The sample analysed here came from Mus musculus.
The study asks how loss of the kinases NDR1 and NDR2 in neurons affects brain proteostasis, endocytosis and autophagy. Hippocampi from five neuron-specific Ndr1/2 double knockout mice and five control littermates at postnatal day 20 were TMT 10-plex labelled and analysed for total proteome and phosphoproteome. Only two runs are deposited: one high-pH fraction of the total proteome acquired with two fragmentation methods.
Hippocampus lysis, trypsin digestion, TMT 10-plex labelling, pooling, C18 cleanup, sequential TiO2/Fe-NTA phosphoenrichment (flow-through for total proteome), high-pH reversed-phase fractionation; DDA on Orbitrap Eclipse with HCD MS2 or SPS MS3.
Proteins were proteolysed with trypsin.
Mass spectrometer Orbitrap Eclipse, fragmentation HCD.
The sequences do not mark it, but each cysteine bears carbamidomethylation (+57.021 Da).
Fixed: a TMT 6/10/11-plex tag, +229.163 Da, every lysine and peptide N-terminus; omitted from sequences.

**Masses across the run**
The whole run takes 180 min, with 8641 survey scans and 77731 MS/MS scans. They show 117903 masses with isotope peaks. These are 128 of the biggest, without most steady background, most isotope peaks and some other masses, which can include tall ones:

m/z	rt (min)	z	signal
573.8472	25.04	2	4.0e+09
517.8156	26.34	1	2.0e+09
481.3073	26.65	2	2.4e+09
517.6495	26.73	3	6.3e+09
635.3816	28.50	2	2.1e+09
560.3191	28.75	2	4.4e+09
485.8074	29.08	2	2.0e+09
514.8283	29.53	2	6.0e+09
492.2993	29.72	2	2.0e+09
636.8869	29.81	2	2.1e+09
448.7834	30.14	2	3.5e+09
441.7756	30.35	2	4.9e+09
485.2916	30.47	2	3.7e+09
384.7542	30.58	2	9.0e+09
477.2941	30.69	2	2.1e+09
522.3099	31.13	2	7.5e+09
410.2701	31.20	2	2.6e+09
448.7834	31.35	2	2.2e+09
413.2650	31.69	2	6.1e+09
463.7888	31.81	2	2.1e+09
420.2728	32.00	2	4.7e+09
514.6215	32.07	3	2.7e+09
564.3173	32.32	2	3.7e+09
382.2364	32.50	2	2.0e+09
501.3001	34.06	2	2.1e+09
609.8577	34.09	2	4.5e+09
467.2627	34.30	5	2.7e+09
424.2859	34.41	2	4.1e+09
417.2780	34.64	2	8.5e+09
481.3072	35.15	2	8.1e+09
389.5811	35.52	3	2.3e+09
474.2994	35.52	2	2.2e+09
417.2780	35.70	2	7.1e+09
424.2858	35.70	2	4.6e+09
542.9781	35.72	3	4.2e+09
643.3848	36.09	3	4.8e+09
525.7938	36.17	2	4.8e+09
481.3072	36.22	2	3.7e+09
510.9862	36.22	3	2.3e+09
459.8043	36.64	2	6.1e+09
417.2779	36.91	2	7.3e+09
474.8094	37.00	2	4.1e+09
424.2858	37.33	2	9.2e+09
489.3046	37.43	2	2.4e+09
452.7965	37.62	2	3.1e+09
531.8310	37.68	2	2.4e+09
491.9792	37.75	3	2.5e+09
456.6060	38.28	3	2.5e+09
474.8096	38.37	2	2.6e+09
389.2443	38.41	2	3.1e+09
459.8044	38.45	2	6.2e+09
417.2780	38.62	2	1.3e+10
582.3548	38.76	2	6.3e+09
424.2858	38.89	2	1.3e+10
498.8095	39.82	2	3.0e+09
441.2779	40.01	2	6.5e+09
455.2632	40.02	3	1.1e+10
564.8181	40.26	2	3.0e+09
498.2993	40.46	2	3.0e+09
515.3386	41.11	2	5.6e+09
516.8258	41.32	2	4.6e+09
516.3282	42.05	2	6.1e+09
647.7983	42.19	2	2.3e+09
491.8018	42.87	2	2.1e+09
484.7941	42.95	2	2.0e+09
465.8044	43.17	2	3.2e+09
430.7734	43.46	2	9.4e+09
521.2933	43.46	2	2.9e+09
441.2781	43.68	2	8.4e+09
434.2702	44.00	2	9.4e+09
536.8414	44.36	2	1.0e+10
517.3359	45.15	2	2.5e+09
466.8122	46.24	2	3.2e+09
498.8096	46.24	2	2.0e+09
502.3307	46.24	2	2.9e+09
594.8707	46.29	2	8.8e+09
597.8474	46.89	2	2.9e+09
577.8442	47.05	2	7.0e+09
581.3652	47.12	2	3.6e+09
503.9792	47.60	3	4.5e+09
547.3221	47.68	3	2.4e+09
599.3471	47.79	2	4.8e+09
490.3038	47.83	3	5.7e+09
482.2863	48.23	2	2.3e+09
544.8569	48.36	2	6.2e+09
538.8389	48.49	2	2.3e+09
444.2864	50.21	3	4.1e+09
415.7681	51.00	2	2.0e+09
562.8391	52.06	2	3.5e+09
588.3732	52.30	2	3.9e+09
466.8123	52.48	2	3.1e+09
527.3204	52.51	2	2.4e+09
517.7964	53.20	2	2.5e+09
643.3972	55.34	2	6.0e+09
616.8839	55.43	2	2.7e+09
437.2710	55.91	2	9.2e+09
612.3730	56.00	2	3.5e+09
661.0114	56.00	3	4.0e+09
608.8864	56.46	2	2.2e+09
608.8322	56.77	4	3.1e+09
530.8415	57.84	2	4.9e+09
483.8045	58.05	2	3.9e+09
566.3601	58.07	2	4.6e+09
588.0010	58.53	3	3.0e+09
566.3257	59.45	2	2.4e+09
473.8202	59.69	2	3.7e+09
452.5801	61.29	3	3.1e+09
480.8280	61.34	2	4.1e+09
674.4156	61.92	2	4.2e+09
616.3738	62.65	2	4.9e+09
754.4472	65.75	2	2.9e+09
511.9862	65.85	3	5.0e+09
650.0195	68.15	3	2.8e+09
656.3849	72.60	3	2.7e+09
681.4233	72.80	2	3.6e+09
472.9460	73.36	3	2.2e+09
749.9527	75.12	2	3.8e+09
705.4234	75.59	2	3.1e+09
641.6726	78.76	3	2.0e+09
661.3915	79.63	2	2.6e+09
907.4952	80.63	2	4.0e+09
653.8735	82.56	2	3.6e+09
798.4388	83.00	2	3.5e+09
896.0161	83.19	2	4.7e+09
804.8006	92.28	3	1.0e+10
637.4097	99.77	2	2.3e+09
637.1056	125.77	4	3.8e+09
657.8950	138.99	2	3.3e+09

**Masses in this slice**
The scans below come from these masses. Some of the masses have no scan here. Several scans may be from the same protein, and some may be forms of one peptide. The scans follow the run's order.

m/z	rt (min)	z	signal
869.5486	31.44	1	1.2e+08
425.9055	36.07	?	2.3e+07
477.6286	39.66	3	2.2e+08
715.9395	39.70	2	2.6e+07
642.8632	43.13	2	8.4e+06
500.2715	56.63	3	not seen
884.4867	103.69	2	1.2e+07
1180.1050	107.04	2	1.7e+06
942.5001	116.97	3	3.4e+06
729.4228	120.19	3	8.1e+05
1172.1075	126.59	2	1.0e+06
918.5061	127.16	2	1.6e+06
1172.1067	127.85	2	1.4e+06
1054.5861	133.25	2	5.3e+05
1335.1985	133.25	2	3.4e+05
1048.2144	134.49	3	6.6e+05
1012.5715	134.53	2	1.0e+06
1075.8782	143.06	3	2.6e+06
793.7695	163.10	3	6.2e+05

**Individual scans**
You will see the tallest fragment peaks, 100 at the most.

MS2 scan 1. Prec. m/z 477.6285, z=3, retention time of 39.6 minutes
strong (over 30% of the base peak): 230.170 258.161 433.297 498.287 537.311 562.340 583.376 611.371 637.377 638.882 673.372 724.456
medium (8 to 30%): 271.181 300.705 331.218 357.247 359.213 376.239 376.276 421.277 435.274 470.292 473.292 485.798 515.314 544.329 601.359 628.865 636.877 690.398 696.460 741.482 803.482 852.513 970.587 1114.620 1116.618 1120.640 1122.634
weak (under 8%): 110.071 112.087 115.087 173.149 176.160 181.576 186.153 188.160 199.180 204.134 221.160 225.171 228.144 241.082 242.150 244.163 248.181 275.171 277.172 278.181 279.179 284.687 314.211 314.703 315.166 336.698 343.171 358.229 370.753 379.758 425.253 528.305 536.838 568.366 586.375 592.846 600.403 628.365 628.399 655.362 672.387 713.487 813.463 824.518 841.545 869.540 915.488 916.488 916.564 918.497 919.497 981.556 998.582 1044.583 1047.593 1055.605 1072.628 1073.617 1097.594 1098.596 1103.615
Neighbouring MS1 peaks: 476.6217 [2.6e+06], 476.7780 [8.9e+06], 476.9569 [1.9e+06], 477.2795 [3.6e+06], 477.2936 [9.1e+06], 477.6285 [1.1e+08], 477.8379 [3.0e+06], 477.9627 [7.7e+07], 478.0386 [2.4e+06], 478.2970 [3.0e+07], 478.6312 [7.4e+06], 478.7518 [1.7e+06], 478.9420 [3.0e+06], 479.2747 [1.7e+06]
Interpretation: ERLIQEGK, very strong
Protein: NADH dehydrogenase [ubiquinone] 1 beta subcomplex subunit 4 (Ndufb4, Q9CQC7)
Peak annotations: 112.087 (R-NH3 immonium), 230.170 (intact tag), 242.150 (int. IQ), 258.161 (b2(2+)), 314.703 (b3(2+)), 331.218 (a1), 336.698 (y4-H2O(2+)), 358.229 (y7(3+)), 359.213 (b1), 376.276 (y1), 433.297 (y2), 435.274 (b5(2+)), 498.287 (b2-NH3), 515.314 (b2), 528.305 (b7(2+)), 536.838 (y7(2+)), 544.329 (y3-H2O), 562.340 (y3), 600.403 (a3), 611.371 (b3-NH3), 628.399 (b3), 672.387 (y4-H2O), 673.372 (y4-NH3), 690.398 (y4), 713.487 (a4), 724.456 (b4-NH3), 741.482 (b4), 803.482 (y5), 841.545 (a5), 852.513 (b5-NH3), 869.540 (b5), 916.564 (y6), 970.587 (a6), 981.556 (b6-NH3), 998.582 (b6), 1055.605 (b7)

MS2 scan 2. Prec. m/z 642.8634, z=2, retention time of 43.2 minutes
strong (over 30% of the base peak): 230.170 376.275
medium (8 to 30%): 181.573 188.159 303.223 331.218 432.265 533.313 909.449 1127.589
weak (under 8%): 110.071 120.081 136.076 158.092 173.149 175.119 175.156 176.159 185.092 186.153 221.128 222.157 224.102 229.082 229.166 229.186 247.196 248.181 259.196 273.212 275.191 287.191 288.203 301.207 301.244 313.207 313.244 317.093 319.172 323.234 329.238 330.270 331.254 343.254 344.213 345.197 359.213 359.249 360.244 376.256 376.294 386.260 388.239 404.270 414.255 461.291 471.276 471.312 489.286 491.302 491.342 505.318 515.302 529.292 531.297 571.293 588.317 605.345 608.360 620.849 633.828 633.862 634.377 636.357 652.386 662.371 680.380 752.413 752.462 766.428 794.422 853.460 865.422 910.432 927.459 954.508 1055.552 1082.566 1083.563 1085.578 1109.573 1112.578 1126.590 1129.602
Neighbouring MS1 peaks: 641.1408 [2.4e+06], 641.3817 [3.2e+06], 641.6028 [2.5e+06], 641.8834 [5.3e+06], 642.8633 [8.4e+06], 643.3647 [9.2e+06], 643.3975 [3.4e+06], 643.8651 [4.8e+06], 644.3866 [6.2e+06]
Interpretation: TTTFNDK, very strong
Protein: E3 ubiquitin-protein ligase TTC3 (Ttc3, O88196)
Peak annotations: 120.081 (F immonium), 230.170 (intact tag), 303.223 (a1), 331.218 (b1), 359.249 (y1-NH3), 376.275 (y1), 404.270 (a2), 414.255 (b2-H2O), 432.265 (b2), 491.302 (y2), 505.318 (a3), 515.302 (b3-H2O), 533.313 (b3), 588.317 (y3-NH3), 605.345 (y3), 633.862 (prec-H2O(2+)), 652.386 (a4), 662.371 (b4-H2O), 680.380 (b4), 752.413 (y4), 766.428 (a5), 794.422 (b5), 853.460 (y5), 909.449 (b6), 954.508 (y6)

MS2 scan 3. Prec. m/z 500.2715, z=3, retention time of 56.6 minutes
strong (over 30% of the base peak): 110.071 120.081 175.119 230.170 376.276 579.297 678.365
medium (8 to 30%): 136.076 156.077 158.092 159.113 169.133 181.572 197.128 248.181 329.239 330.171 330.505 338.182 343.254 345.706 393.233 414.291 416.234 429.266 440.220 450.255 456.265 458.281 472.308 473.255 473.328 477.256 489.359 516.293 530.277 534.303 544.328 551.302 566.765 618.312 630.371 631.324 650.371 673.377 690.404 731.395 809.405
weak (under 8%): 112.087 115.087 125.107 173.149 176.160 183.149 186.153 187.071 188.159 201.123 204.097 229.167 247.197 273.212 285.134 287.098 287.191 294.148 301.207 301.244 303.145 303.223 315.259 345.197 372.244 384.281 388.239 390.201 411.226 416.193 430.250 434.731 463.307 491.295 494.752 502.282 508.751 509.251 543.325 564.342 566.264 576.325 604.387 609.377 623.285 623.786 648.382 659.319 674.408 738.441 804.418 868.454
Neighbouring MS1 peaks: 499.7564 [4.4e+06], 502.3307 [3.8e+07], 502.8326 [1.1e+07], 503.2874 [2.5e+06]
Interpretation: YGEVMPVYRR, very strong
Protein: Protein TMED8 (Tmed8, Q3UHI4)
Peak annotations: 112.087 (R-NH3 immonium), 136.076 (Y immonium), 158.092 (y1-NH3), 175.119 (y1), 230.170 (intact tag), 345.706 (y5(2+)), 393.233 (b1), 411.226 (y6(2+)), 450.255 (b2), 477.256 (y3-NH3), 516.293 (int. PVYR), 551.302 (a3), 576.325 (y4-NH3), 579.297 (b3), 650.371 (a4), 673.377 (y5-NH3), 678.365 (b4), 690.404 (y5), 804.418 (y6-NH3), 809.405 (b5)

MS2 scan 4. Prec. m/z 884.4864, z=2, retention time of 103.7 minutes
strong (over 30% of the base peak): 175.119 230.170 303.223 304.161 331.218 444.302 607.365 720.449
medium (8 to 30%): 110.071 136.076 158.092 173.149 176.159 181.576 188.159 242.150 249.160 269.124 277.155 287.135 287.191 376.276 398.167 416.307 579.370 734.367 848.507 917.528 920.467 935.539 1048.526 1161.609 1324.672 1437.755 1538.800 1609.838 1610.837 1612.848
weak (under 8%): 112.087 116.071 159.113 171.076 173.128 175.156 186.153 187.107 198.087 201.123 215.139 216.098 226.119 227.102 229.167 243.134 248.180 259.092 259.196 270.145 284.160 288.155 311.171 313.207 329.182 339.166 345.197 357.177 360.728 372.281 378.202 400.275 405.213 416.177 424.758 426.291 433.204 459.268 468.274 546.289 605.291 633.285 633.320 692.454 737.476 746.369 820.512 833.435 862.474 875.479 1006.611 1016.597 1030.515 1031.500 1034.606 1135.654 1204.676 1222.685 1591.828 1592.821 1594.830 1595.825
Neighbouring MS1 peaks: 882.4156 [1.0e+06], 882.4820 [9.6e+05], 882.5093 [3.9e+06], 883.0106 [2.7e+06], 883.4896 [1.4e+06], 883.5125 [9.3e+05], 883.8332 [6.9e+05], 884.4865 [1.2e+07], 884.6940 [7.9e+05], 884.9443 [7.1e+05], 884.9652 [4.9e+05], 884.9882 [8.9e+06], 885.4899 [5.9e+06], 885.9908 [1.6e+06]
Interpretation: TLYLQSVTSIEER, very strong
Protein: NEDD8-activating enzyme E1 catalytic subunit (Uba3, Q8C878)
Peak annotations: 112.087 (R-NH3 immonium), 136.076 (Y immonium), 158.092 (y1-NH3), 159.113 (int. SV-CO), 173.128 (int. VT-CO), 175.119 (y1), 187.107 (int. SV), 198.087 (int. QS-H2O), 201.123 (int. VT), 215.139 (int. IE-CO), 216.098 (int. QS), 230.170 (intact tag), 242.150 (int. LQ), 243.134 (int. IE), 249.160 (int. LY-CO), 259.092 (int. EE), 270.145 (int. SVT-H2O), 277.155 (int. LY), 287.135 (y2-NH3), 288.155 (int. SVT), 303.223 (a1), 304.161 (y2), 311.171 (int. LQS-H2O), 329.182 (int. LQS), 331.218 (b1), 405.213 (int. YLQ), 416.177 (y3-NH3), 416.307 (a2), 426.291 (b2-H2O), 433.204 (y3), 444.302 (b2), 546.289 (y4), 579.370 (a3), 607.365 (b3), 633.320 (y5), 692.454 (a4), 720.449 (b4), 734.367 (y6), 820.512 (a5), 833.435 (y7), 848.507 (b5), 875.479 (prec-H2O(2+)), 917.528 (b6-H2O), 920.467 (y8), 935.539 (b6), 1006.611 (a7), 1016.597 (b7-H2O), 1030.515 (y9-H2O), 1031.500 (y9-NH3), 1034.606 (b7), 1048.526 (y9), 1135.654 (b8), 1161.609 (y10), 1204.676 (b9-H2O), 1222.685 (b9), 1324.672 (y11), 1437.755 (y12)

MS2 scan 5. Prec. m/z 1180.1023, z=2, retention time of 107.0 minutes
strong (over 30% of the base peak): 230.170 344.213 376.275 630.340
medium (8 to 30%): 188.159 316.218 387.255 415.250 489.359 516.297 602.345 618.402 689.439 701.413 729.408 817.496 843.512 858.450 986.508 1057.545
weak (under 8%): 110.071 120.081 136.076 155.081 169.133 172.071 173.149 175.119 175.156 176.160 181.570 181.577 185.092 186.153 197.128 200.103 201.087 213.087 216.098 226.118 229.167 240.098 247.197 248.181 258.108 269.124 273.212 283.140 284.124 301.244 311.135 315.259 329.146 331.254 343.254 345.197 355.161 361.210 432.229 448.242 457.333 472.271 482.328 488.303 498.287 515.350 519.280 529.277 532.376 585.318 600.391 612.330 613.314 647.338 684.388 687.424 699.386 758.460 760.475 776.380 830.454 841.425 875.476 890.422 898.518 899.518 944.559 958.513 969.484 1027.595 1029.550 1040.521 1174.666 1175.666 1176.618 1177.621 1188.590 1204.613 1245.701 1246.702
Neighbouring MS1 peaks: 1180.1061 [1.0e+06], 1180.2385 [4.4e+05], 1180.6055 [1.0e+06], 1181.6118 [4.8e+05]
Interpretation: NATNVEQAFM(+15.99)TM(+15.99)AAEIK, very strong
Protein: Ras-related protein Rab-1B (Rab1b, Q9D1G1)
Peak annotations: 120.081 (F immonium), 200.103 (int. QA), 201.087 (int. AE), 216.098 (int. TN), 230.170 (intact tag), 240.098 (int. EQ-H2O), 258.108 (int. EQ), 311.135 (int. EQA-H2O), 316.218 (a1), 329.146 (int. EQA), 344.213 (b1), 376.275 (y1), 387.255 (a2), 415.250 (b2), 488.303 (a3), 489.359 (y2), 498.287 (b3-H2O), 516.297 (b3), 600.391 (y3-H2O), 602.345 (a4), 612.330 (b4-H2O), 613.314 (b4-NH3), 618.402 (y3), 630.340 (b4), 689.439 (y4), 701.413 (a5), 729.408 (b5), 760.475 (y5), 830.454 (a6), 841.425 (b6-NH3), 843.512 (y6-CH4SO), 858.450 (b6), 944.559 (y7-CH4SO), 958.513 (a7), 969.484 (b7-NH3), 986.508 (b7), 1029.550 (a8), 1040.521 (b8-NH3), 1057.545 (b8), 1176.618 (a9), 1177.621 (a9 M+1), 1204.613 (b9)

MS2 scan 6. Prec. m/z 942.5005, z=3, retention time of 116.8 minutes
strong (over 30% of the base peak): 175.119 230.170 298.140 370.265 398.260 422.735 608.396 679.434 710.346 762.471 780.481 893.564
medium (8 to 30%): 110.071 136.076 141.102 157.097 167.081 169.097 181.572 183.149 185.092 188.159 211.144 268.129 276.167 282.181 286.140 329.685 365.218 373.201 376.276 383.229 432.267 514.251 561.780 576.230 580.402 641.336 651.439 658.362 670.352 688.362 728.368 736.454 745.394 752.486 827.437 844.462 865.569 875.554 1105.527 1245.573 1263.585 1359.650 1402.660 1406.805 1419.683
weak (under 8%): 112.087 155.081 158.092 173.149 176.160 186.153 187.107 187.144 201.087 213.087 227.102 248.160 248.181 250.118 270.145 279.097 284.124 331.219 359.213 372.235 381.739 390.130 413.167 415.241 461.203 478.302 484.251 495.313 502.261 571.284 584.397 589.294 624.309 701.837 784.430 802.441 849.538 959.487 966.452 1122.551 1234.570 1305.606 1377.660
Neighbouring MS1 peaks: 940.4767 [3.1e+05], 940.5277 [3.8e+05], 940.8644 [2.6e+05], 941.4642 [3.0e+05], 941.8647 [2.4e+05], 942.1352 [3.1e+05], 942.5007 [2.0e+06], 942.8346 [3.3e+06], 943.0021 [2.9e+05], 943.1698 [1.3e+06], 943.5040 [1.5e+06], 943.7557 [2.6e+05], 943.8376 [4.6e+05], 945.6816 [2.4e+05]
Interpretation: PAPLATLPSTLDPAEYDVSPETRR, very strong
Protein: NADH dehydrogenase [ubiquinone] 1 beta subcomplex subunit 4 (Ndufb4, Q9CQC7)
Peak annotations: 112.087 (R-NH3 immonium), 136.076 (Y immonium), 141.102 (int. AP-CO), 157.097 (int. PS-CO), 158.092 (y1-NH3), 167.081 (int. PS-H2O), 169.097 (int. AP), 175.119 (y1), 183.149 (int. PL-CO), 185.092 (int. PS), 187.107 (int. VS), 201.087 (int. AE), 211.144 (int. PL), 213.087 (int. DP), 227.102 (int. PE), 230.170 (intact tag), 268.129 (int. PST-H2O), 279.097 (int. YD), 282.181 (int. APL), 284.124 (int. DPA), 286.140 (int. PST), 298.140 (int. PAE), 329.685 (y5(2+)), 331.219 (y2), 370.265 (a2), 373.201 (y6(2+)), 383.229 (int. PLAT), 398.260 (b2), 413.167 (int. DPAE), 415.241 (y3-NH3), 422.735 (y7(2+)), 432.267 (y3), 461.203 (int. PAEY), 484.251 (int. PETR), 495.313 (b3), 514.251 (int. PSTLD), 561.780 (y9(2+)), 576.230 (int. PAEYD), 580.402 (a4), 608.396 (b4), 641.336 (y5-NH3), 651.439 (a5), 658.362 (y5), 679.434 (b5), 701.837 (y12-NH3(2+)), 710.346 (y12(2+)), 728.368 (y6-NH3), 745.394 (y6), 752.486 (a6), 762.471 (b6-H2O), 780.481 (b6), 827.437 (y7-NH3), 844.462 (y7), 865.569 (a7), 875.554 (b7-H2O), 893.564 (b7), 959.487 (y8), 1105.527 (y9-NH3), 1122.551 (y9), 1234.570 (y10-NH3), 1305.606 (y11-NH3), 1402.660 (y12-NH3), 1406.805 (b12), 1419.683 (y12)

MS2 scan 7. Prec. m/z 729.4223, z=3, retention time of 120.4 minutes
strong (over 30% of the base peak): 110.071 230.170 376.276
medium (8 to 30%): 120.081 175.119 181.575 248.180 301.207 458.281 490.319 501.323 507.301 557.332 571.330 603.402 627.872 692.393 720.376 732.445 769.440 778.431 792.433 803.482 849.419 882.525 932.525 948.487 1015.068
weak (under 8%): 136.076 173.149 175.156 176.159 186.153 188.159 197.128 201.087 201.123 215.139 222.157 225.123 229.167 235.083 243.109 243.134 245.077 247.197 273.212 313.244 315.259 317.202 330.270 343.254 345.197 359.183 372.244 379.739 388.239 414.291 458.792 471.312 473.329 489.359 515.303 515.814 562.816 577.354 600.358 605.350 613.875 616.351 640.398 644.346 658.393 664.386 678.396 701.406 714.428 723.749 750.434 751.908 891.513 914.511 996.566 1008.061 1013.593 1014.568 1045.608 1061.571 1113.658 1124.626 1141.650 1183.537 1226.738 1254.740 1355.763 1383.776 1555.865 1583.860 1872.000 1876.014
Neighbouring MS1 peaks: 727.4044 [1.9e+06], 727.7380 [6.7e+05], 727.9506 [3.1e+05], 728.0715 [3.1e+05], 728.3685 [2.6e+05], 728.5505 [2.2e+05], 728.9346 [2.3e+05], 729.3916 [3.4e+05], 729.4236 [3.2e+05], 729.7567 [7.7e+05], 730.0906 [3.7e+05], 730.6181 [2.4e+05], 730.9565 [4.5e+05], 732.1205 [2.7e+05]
Interpretation: SALRELNQIEAELNK, very strong
Protein: Nucleoporin NUP188 (Nup188, Q6ZQH8)
Peak annotations: 230.170 (intact tag), 317.202 (b1), 376.276 (y1), 388.239 (b2), 473.329 (a3), 490.319 (y2), 501.323 (b3), 507.301 (b7(2+)), 562.816 (b8-NH3(2+)), 571.330 (b8(2+)), 603.402 (y3), 627.872 (b9(2+)), 640.398 (b4-NH3), 692.393 (b10(2+)), 714.428 (y4-H2O), 723.749 (prec-NH3(3+)), 732.445 (y4), 769.440 (b5-NH3), 792.433 (b12(2+)), 803.482 (y5), 882.525 (b6-NH3), 914.511 (y6-H2O), 932.525 (y6), 996.566 (b7-NH3), 1013.593 (b7), 1045.608 (y7), 1113.658 (a8), 1124.626 (b8-NH3), 1141.650 (b8), 1226.738 (a9), 1254.740 (b9), 1383.776 (b10), 1555.865 (a12), 1583.860 (b12)

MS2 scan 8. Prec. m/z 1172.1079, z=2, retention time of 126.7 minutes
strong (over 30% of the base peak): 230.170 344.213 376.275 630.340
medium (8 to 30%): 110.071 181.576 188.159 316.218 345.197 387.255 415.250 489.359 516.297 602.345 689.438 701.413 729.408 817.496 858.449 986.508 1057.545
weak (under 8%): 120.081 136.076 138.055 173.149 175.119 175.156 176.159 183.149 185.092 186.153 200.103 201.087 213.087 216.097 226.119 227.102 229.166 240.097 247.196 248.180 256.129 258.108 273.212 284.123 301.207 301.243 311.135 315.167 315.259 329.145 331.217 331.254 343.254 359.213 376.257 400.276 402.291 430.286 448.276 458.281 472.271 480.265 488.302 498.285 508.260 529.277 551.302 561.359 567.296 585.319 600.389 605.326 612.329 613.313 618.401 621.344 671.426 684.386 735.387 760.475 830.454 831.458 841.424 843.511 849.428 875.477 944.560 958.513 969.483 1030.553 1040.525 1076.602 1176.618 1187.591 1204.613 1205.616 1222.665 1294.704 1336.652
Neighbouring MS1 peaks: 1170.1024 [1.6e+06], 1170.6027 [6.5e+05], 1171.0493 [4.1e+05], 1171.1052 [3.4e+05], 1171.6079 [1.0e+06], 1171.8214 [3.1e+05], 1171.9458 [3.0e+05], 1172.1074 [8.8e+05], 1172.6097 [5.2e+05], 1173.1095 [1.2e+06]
Compared with scan 5, the neutral mass is about 15.99 Da lighter. Recurring here: that scan's b7, b8, b9, y1, y2, y3, y4 and y5.
Interpretation: NATNVEQAFM(+15.99)TMAAEIK, moderate; or NATNVEQAFMTM(+15.99)AAEIK, very weak
Too few site-determining ions to place the modification firmly.
Protein: Ras-related protein Rab-1B (Rab1b, Q9D1G1)
Peak annotations for the leading candidate: 120.081 (F immonium), 200.103 (int. QA), 201.087 (int. AE), 216.097 (int. TN), 230.170 (intact tag), 240.097 (int. EQ-H2O), 258.108 (int. EQ), 311.135 (int. EQA-H2O), 315.167 (int. TNV), 316.218 (a1), 329.145 (int. EQA), 344.213 (b1), 376.275 (y1), 387.255 (a2), 415.250 (b2), 488.302 (a3), 489.359 (y2), 498.285 (b3-H2O), 516.297 (b3), 600.389 (y3-H2O), 602.345 (a4), 612.329 (b4-H2O), 613.313 (b4-NH3), 618.401 (y3), 630.340 (b4), 671.426 (y4-H2O), 689.438 (y4), 701.413 (a5), 729.408 (b5), 760.475 (y5), 830.454 (a6), 831.458 (a6 M+1), 841.424 (b6-NH3), 858.449 (b6), 958.513 (a7), 969.483 (b7-NH3), 986.508 (b7), 1040.525 (b8-NH3), 1057.545 (b8), 1176.618 (a9), 1187.591 (b9-NH3), 1204.613 (b9), 1205.616 (b9 M+1), 1222.665 (y9-CH4SO)

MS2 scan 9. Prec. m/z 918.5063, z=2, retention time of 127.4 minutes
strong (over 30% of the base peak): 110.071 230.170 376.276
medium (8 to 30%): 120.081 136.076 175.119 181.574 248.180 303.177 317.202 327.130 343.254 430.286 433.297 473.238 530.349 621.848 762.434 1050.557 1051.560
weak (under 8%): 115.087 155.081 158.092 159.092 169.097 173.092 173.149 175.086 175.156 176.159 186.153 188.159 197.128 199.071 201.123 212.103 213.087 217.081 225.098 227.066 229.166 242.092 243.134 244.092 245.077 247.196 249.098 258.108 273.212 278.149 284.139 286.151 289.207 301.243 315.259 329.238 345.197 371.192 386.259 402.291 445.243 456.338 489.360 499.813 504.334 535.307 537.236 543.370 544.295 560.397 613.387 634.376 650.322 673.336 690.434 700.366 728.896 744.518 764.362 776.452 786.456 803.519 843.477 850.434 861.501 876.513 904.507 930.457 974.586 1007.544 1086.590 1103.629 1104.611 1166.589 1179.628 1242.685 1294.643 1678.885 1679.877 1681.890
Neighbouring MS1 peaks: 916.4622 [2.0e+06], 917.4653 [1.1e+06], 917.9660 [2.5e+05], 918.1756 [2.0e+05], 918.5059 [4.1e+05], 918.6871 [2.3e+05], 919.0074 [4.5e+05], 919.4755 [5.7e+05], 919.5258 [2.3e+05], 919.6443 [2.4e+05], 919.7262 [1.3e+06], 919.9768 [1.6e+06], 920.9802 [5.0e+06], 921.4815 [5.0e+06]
Interpretation: SLIQDGYTALLEQR, very strong
Protein: E3 ubiquitin-protein ligase TTC3 (Ttc3, O88196)
Peak annotations: 136.076 (Y immonium), 158.092 (y1-NH3), 175.119 (y1), 230.170 (intact tag), 286.151 (y2-NH3), 289.207 (a1), 303.177 (y2), 317.202 (b1), 402.291 (a2), 430.286 (b2), 543.370 (b3), 786.456 (b5), 843.477 (b6), 1050.557 (y9)

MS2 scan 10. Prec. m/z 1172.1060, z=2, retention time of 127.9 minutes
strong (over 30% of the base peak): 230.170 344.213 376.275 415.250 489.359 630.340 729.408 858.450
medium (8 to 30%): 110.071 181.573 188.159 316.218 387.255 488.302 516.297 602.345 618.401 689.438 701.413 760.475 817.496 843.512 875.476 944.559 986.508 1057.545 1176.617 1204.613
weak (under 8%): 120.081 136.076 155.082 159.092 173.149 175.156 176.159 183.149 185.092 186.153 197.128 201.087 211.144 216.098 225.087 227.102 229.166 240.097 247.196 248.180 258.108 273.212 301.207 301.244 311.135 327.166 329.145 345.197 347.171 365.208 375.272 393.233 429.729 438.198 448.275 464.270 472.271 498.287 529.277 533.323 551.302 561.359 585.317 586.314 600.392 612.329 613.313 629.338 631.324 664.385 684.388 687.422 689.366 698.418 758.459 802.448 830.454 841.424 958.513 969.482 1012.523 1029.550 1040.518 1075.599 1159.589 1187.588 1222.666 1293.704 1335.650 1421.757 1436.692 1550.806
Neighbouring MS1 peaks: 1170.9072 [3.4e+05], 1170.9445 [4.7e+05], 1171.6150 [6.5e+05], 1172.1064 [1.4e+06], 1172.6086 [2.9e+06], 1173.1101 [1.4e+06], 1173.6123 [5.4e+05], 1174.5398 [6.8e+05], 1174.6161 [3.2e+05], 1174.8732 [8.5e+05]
Against scan 5, this peptide measures about 15.99 Da lighter. Recurring here: scan 5's b7, b8, b9, y1, y2, y3, y4 and y5.
Interpretation: NATNVEQAFMTM(+15.99)AAEIK, strong
Protein: Ras-related protein Rab-1B (Rab1b, Q9D1G1)
Peak annotations: 120.081 (F immonium), 201.087 (int. AE), 216.098 (int. TN), 230.170 (intact tag), 240.097 (int. EQ-H2O), 258.108 (int. EQ), 311.135 (int. EQA-H2O), 316.218 (a1), 329.145 (int. EQA), 344.213 (b1), 347.171 (int. QAF), 376.275 (y1), 387.255 (a2), 415.250 (b2), 488.302 (a3), 489.359 (y2), 498.287 (b3-H2O), 516.297 (b3), 600.392 (y3-H2O), 602.345 (a4), 612.329 (b4-H2O), 613.313 (b4-NH3), 618.401 (y3), 630.340 (b4), 689.438 (y4), 701.413 (a5), 729.408 (b5), 760.475 (y5), 830.454 (a6), 841.424 (b6-NH3), 843.512 (y6-CH4SO), 858.450 (b6), 944.559 (y7-CH4SO), 958.513 (a7), 969.482 (b7-NH3), 986.508 (b7), 1029.550 (a8), 1040.518 (b8-NH3), 1057.545 (b8), 1075.599 (y8-CH4SO), 1176.617 (a9), 1187.588 (b9-NH3), 1204.613 (b9), 1222.666 (y9-CH4SO), 1293.704 (y10-CH4SO), 1335.650 (b10), 1421.757 (y11-CH4SO), 1436.692 (b11), 1550.806 (y12-CH4SO)

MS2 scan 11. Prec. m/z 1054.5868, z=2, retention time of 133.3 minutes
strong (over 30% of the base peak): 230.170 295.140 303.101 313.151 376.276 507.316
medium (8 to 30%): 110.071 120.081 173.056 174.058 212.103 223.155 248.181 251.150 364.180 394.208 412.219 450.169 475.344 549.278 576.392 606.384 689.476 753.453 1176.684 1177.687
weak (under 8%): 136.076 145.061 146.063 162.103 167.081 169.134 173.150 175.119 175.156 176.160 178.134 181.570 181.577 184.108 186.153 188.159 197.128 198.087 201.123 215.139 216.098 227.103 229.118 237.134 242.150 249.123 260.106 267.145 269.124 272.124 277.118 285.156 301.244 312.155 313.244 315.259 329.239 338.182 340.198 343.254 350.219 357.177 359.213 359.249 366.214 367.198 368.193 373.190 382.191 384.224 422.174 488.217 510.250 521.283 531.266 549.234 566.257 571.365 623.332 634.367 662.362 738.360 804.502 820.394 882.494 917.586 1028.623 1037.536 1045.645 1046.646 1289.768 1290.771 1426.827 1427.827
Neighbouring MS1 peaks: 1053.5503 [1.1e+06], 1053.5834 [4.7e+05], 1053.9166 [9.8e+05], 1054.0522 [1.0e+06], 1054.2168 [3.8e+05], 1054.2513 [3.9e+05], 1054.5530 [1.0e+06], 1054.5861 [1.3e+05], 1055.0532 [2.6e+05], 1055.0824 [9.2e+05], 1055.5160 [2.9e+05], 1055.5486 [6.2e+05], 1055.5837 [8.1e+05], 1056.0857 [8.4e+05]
Interpretation: none found

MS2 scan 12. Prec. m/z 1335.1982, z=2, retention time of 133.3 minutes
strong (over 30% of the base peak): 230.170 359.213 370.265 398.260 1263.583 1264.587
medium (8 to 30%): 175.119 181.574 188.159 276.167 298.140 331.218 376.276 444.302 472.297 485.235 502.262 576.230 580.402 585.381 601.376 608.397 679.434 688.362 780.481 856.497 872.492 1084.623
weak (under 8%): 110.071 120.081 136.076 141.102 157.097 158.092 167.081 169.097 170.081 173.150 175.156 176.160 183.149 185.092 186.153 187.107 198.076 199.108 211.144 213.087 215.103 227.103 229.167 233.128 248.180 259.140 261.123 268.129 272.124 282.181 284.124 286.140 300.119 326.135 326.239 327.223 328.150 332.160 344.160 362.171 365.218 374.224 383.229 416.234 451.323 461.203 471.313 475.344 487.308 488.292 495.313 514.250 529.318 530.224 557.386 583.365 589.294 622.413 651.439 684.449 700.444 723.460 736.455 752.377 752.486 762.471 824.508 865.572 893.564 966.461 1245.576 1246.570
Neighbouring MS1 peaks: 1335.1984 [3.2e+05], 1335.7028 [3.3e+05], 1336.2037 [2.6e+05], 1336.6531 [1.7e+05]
Compared with scan 6, this peptide measures about 156.10 Da lighter. Shared peaks include scan 6's b2, b3, b4, b5, b6, b7 and y1. Shifted by that mass: that scan's y3 to 276.167 (y2 here), y5 to 502.262 (y4 here), y6 to 589.294 (y5 here), y7 to 688.362 (y6 here), y9 to 966.461 (y8 here).
Interpretation: PAPLATLPSTLDPAEYDVSPETR, very strong
Protein: NADH dehydrogenase [ubiquinone] 1 beta subcomplex subunit 4 (Ndufb4, Q9CQC7)
Peak annotations: 136.076 (Y immonium), 158.092 (y1-NH3), 175.119 (y1), 230.170 (intact tag), 259.140 (y2-NH3), 268.129 (int. PST-H2O), 276.167 (y2), 282.181 (int. APL), 284.124 (int. DPA), 286.140 (int. PST), 298.140 (int. PAE), 327.223 (b1), 328.150 (int. PET), 370.265 (a2), 383.229 (int. PLAT), 398.260 (b2), 461.203 (int. PAEY), 485.235 (y4-NH3), 495.313 (b3), 502.262 (y4), 514.250 (int. PSTLD), 576.230 (int. PAEYD), 580.402 (a4), 589.294 (y5), 608.397 (b4), 651.439 (a5), 679.434 (b5), 688.362 (y6), 752.486 (a6), 762.471 (b6-H2O), 780.481 (b6), 865.572 (a7), 893.564 (b7), 966.461 (y8), 1245.576 (y11-H2O), 1263.583 (y11), 1264.587 (y11 M+1)

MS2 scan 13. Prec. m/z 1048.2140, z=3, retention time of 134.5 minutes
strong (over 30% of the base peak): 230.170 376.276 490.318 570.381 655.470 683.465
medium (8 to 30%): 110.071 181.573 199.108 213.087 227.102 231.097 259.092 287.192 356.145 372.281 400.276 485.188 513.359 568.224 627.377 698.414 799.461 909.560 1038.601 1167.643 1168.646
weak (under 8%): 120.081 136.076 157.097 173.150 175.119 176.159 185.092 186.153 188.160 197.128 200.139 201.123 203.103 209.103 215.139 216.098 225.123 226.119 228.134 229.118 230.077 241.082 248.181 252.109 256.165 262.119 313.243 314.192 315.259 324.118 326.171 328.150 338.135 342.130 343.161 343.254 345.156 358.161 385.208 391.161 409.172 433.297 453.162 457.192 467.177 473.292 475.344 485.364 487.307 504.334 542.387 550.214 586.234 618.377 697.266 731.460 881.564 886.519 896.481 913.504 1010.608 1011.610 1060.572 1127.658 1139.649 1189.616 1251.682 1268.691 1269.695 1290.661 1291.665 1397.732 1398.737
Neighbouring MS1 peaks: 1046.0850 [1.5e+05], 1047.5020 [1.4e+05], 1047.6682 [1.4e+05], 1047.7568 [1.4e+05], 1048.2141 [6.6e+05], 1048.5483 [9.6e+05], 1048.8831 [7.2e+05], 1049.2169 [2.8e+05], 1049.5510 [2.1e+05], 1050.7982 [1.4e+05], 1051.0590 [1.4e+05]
Interpretation: GLLGLPEEETELDNLTEFNTAHNK, very strong
Protein: Nuclear inhibitor of protein phosphatase 1 (Ppp1r8, Q8R3G1)
Peak annotations: 110.071 (H immonium), 120.081 (F immonium), 197.128 (int. LT-H2O), 199.108 (int. PE-CO), 200.139 (int. NL-CO), 201.123 (int. LD-CO), 203.103 (int. ET-CO), 209.103 (int. AH), 213.087 (int. ET-H2O), 215.139 (int. LT), 216.098 (int. NT), 227.102 (int. PE), 228.134 (int. NL), 229.118 (int. LD), 230.077 (int. DN), 230.170 (intact tag), 231.097 (int. ET), 241.082 (int. EE-H2O), 252.109 (int. HN), 259.092 (int. EE), 262.119 (int. FN), 287.192 (b1), 314.192 (y3(2+)), 338.135 (int. PEE-H2O), 343.161 (int. LDN), 356.145 (int. PEE), 358.161 (int. ELD), 372.281 (a2), 376.276 (y1), 391.161 (int. EFN), 400.276 (b2), 473.292 (y2-NH3), 485.188 (int. PEEE), 485.364 (a3), 490.318 (y2), 513.359 (b3), 542.387 (a4), 570.381 (b4), 586.234 (int. PEEET), 627.377 (y3), 655.470 (a5), 683.465 (b5), 698.414 (y4), 799.461 (y5), 881.564 (a7), 896.481 (y6-NH3), 909.560 (b7), 913.504 (y6), 1010.608 (a8), 1011.610 (a8 M+1), 1038.601 (b8), 1060.572 (y7), 1139.649 (a9), 1167.643 (b9), 1168.646 (b9 M+1), 1189.616 (y8), 1268.691 (b10), 1269.695 (b10 M+1), 1290.661 (y9), 1291.665 (y9 M+1), 1397.732 (b11), 1398.737 (b11 M+1)

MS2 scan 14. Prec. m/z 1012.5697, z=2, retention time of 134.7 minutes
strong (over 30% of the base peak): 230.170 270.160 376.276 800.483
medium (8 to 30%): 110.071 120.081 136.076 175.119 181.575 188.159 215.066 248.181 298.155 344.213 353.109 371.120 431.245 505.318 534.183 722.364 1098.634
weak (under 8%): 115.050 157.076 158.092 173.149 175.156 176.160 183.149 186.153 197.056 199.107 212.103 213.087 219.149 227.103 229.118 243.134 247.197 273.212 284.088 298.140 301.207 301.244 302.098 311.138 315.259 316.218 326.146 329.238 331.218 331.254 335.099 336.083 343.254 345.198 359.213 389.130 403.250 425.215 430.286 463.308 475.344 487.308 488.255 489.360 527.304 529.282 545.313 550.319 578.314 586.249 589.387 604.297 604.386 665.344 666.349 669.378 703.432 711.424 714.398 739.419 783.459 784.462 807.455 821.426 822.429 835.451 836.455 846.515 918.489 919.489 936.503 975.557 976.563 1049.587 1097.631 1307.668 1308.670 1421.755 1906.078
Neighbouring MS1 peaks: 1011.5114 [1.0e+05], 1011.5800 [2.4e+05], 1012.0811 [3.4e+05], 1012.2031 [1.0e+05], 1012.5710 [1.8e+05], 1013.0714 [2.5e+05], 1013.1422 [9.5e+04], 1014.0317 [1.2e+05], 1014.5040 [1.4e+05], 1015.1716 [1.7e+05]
Interpretation: NSFSGLTIEEIVEK, very strong
Protein: E3 ubiquitin-protein ligase TTC3 (Ttc3, O88196)
Peak annotations: 120.081 (F immonium), 230.170 (intact tag), 316.218 (a1), 344.213 (b1), 376.276 (y1), 403.250 (a2), 431.245 (b2), 487.308 (y2-H2O), 505.318 (y2), 550.319 (a3), 578.314 (b3), 604.386 (y3), 665.344 (b4), 722.364 (b5), 807.455 (a6), 835.451 (b6), 836.455 (b6 M+1), 846.515 (y5), 918.489 (b7-H2O), 919.489 (b7-H2O M+1), 936.503 (b7), 975.557 (y6), 976.563 (y6 M+1), 1049.587 (b8), 1307.668 (b10), 1308.670 (b10 M+1)

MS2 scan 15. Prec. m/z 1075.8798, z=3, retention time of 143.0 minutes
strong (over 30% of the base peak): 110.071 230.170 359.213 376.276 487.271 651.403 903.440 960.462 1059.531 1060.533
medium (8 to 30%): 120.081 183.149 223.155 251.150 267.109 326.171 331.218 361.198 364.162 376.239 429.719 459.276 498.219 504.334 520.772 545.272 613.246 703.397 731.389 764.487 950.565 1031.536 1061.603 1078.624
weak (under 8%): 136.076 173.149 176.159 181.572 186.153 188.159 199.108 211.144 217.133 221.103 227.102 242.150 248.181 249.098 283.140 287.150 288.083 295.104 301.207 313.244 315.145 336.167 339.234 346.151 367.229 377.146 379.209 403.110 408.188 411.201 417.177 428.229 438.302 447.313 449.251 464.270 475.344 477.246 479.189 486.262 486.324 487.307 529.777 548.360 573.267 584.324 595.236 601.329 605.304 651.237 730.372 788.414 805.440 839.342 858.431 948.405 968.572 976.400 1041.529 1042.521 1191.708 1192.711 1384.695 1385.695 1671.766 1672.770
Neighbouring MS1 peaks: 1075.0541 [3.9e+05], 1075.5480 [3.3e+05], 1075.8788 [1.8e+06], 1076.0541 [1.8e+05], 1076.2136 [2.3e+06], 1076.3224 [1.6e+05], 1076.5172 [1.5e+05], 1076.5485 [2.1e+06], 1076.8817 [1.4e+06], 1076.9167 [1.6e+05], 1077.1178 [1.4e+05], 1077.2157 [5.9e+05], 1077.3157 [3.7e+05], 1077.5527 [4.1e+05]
Interpretation: EQPFGDGVPLDGDDPEHIQWIFQK, very strong
Protein: NEDD8-activating enzyme E1 catalytic subunit (Uba3, Q8C878)
Peak annotations: 110.071 (H immonium), 120.081 (F immonium), 183.149 (int. PL-CO), 199.108 (int. PE-CO), 211.144 (int. PL), 223.155 (int. HI-CO), 227.102 (int. PE), 230.170 (intact tag), 242.150 (int. IQ), 249.098 (int. EH-H2O), 251.150 (int. HI), 267.109 (int. EH), 287.150 (int. QW-CO), 288.083 (int. DGD), 315.145 (int. QW), 326.171 (int. PLD), 331.218 (a1), 346.151 (int. PEH-H2O), 359.213 (b1), 364.162 (int. PEH), 376.276 (y1), 377.146 (int. FGDG), 379.209 (int. HIQ), 403.110 (int. DGDD), 417.177 (int. PFGD), 428.229 (int. IQW), 459.276 (a2), 477.246 (int. PEHI), 479.189 (int. DPEH), 486.324 (y2-H2O), 487.271 (b2), 487.307 (y2-NH3), 498.219 (int. PLDGD), 504.334 (y2), 573.267 (int. PFGDGV), 584.324 (b3), 605.304 (int. PEHIQ), 613.246 (int. PLDGDD), 651.403 (y3), 703.397 (a4), 731.389 (b4), 764.487 (y4), 788.414 (b5), 903.440 (b6), 950.565 (y5), 960.462 (b7), 1031.536 (a8), 1041.529 (b8-H2O), 1059.531 (b8), 1060.533 (b8 M+1), 1061.603 (y6-NH3), 1078.624 (y6), 1191.708 (y7), 1192.711 (y7 M+1), 1384.695 (b11), 1671.766 (b14), 1672.770 (b14 M+1)

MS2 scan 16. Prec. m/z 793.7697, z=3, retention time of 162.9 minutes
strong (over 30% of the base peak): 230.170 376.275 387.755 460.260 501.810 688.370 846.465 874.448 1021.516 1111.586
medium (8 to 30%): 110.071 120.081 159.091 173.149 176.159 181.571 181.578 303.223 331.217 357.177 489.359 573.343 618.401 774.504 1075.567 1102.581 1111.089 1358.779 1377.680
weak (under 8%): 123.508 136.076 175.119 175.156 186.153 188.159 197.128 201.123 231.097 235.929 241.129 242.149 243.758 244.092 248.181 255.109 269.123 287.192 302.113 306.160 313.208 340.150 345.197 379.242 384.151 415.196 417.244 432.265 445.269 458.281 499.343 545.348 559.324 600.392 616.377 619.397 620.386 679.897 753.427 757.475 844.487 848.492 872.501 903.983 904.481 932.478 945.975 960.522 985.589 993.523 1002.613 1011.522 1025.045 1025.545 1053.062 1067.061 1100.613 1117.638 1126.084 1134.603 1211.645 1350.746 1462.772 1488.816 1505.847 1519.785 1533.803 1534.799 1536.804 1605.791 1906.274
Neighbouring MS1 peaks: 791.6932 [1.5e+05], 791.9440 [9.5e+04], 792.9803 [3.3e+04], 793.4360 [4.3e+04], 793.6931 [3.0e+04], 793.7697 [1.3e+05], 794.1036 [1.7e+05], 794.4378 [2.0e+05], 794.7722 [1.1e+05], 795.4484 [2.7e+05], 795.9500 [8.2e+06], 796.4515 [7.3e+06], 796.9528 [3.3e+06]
Interpretation: TELDWFLQDLDREIK, very strong
Protein: E3 ubiquitin-protein ligase TTC3 (Ttc3, O88196)
Peak annotations: 120.081 (F immonium), 159.091 (W immonium), 230.170 (intact tag), 242.149 (int. LQ), 244.092 (int. QD), 302.113 (int. DW), 303.223 (a1), 331.217 (b1), 357.177 (int. LQD), 376.275 (y1), 379.242 (y4-NH3(2+)), 387.755 (y4(2+)), 415.196 (int. LDW), 432.265 (a2), 445.269 (y5(2+)), 460.260 (b2), 489.359 (y2), 501.810 (y6(2+)), 545.348 (a3), 559.324 (y7(2+)), 573.343 (b3), 600.392 (y3-H2O), 618.401 (y3), 679.897 (y9(2+)), 688.370 (b4), 753.427 (y10(2+)), 757.475 (y4-NH3), 774.504 (y4), 846.465 (y11(2+)), 872.501 (y5-NH3), 874.448 (b5), 903.983 (y12(2+)), 904.481 (y12(2+) M+1), 945.975 (b13(2+)), 960.522 (y13(2+)), 985.589 (y6-NH3), 993.523 (a6), 1002.613 (y6), 1021.516 (b6), 1025.045 (y14(2+)), 1025.545 (y14(2+) M+1), 1100.613 (y7-NH3), 1117.638 (y7), 1134.603 (b7), 1358.779 (y9), 1377.680 (b9), 1488.816 (y10-NH3), 1505.847 (y10), 1605.791 (b11)

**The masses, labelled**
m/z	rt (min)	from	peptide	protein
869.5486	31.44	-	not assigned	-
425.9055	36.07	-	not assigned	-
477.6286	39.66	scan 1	ERLIQEGK	Ndufb4
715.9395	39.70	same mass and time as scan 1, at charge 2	ERLIQEGK	Ndufb4
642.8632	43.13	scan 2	TTTFNDK	Ttc3
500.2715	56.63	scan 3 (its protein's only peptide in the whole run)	YGEVMPVYRR	Tmed8 (rests on one peptide)
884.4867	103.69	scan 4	TLYLQSVTSIEER	Uba3
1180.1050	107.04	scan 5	NATNVEQAFM(+15.99)TM(+15.99)AAEIK	Rab1b
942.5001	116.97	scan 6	PAPLATLPSTLDPAEYDVSPETRR	Ndufb4
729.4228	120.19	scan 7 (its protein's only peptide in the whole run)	SALRELNQIEAELNK	Nup188 (rests on one peptide)
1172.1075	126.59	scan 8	NATNVEQAFM(+15.99)TMAAEIK (site uncertain)	Rab1b
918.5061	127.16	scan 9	SLIQDGYTALLEQR	Ttc3
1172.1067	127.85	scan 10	NATNVEQAFMTM(+15.99)AAEIK	Rab1b
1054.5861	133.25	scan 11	not assigned	-
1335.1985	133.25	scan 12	PAPLATLPSTLDPAEYDVSPETR	Ndufb4
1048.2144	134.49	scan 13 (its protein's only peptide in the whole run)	GLLGLPEEETELDNLTEFNTAHNK	Ppp1r8 (rests on one peptide)
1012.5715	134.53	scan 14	NSFSGLTIEEIVEK	Ttc3
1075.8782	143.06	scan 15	EQPFGDGVPLDGDDPEHIQWIFQK	Uba3
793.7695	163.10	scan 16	TELDWFLQDLDREIK	Ttc3

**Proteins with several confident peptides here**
- Scans 1, 6 and 12: 3 peptides of NADH dehydrogenase [ubiquinone] 1 beta subcomplex subunit 4 (Ndufb4, Q9CQC7). These scans cover residues 8-31 and 113-120 of its 129 residues.
- Scans 2, 9, 14 and 16: 4 peptides of E3 ubiquitin-protein ligase TTC3 (Ttc3, O88196). These scans cover residues 492-505, 697-703, 1527-1541 and 1853-1866 of its 1979 residues.
- Scans 4 and 15: 2 peptides of NEDD8-activating enzyme E1 catalytic subunit (Uba3, Q8C878). These scans cover residues 261-284 and 412-424 of its 462 residues.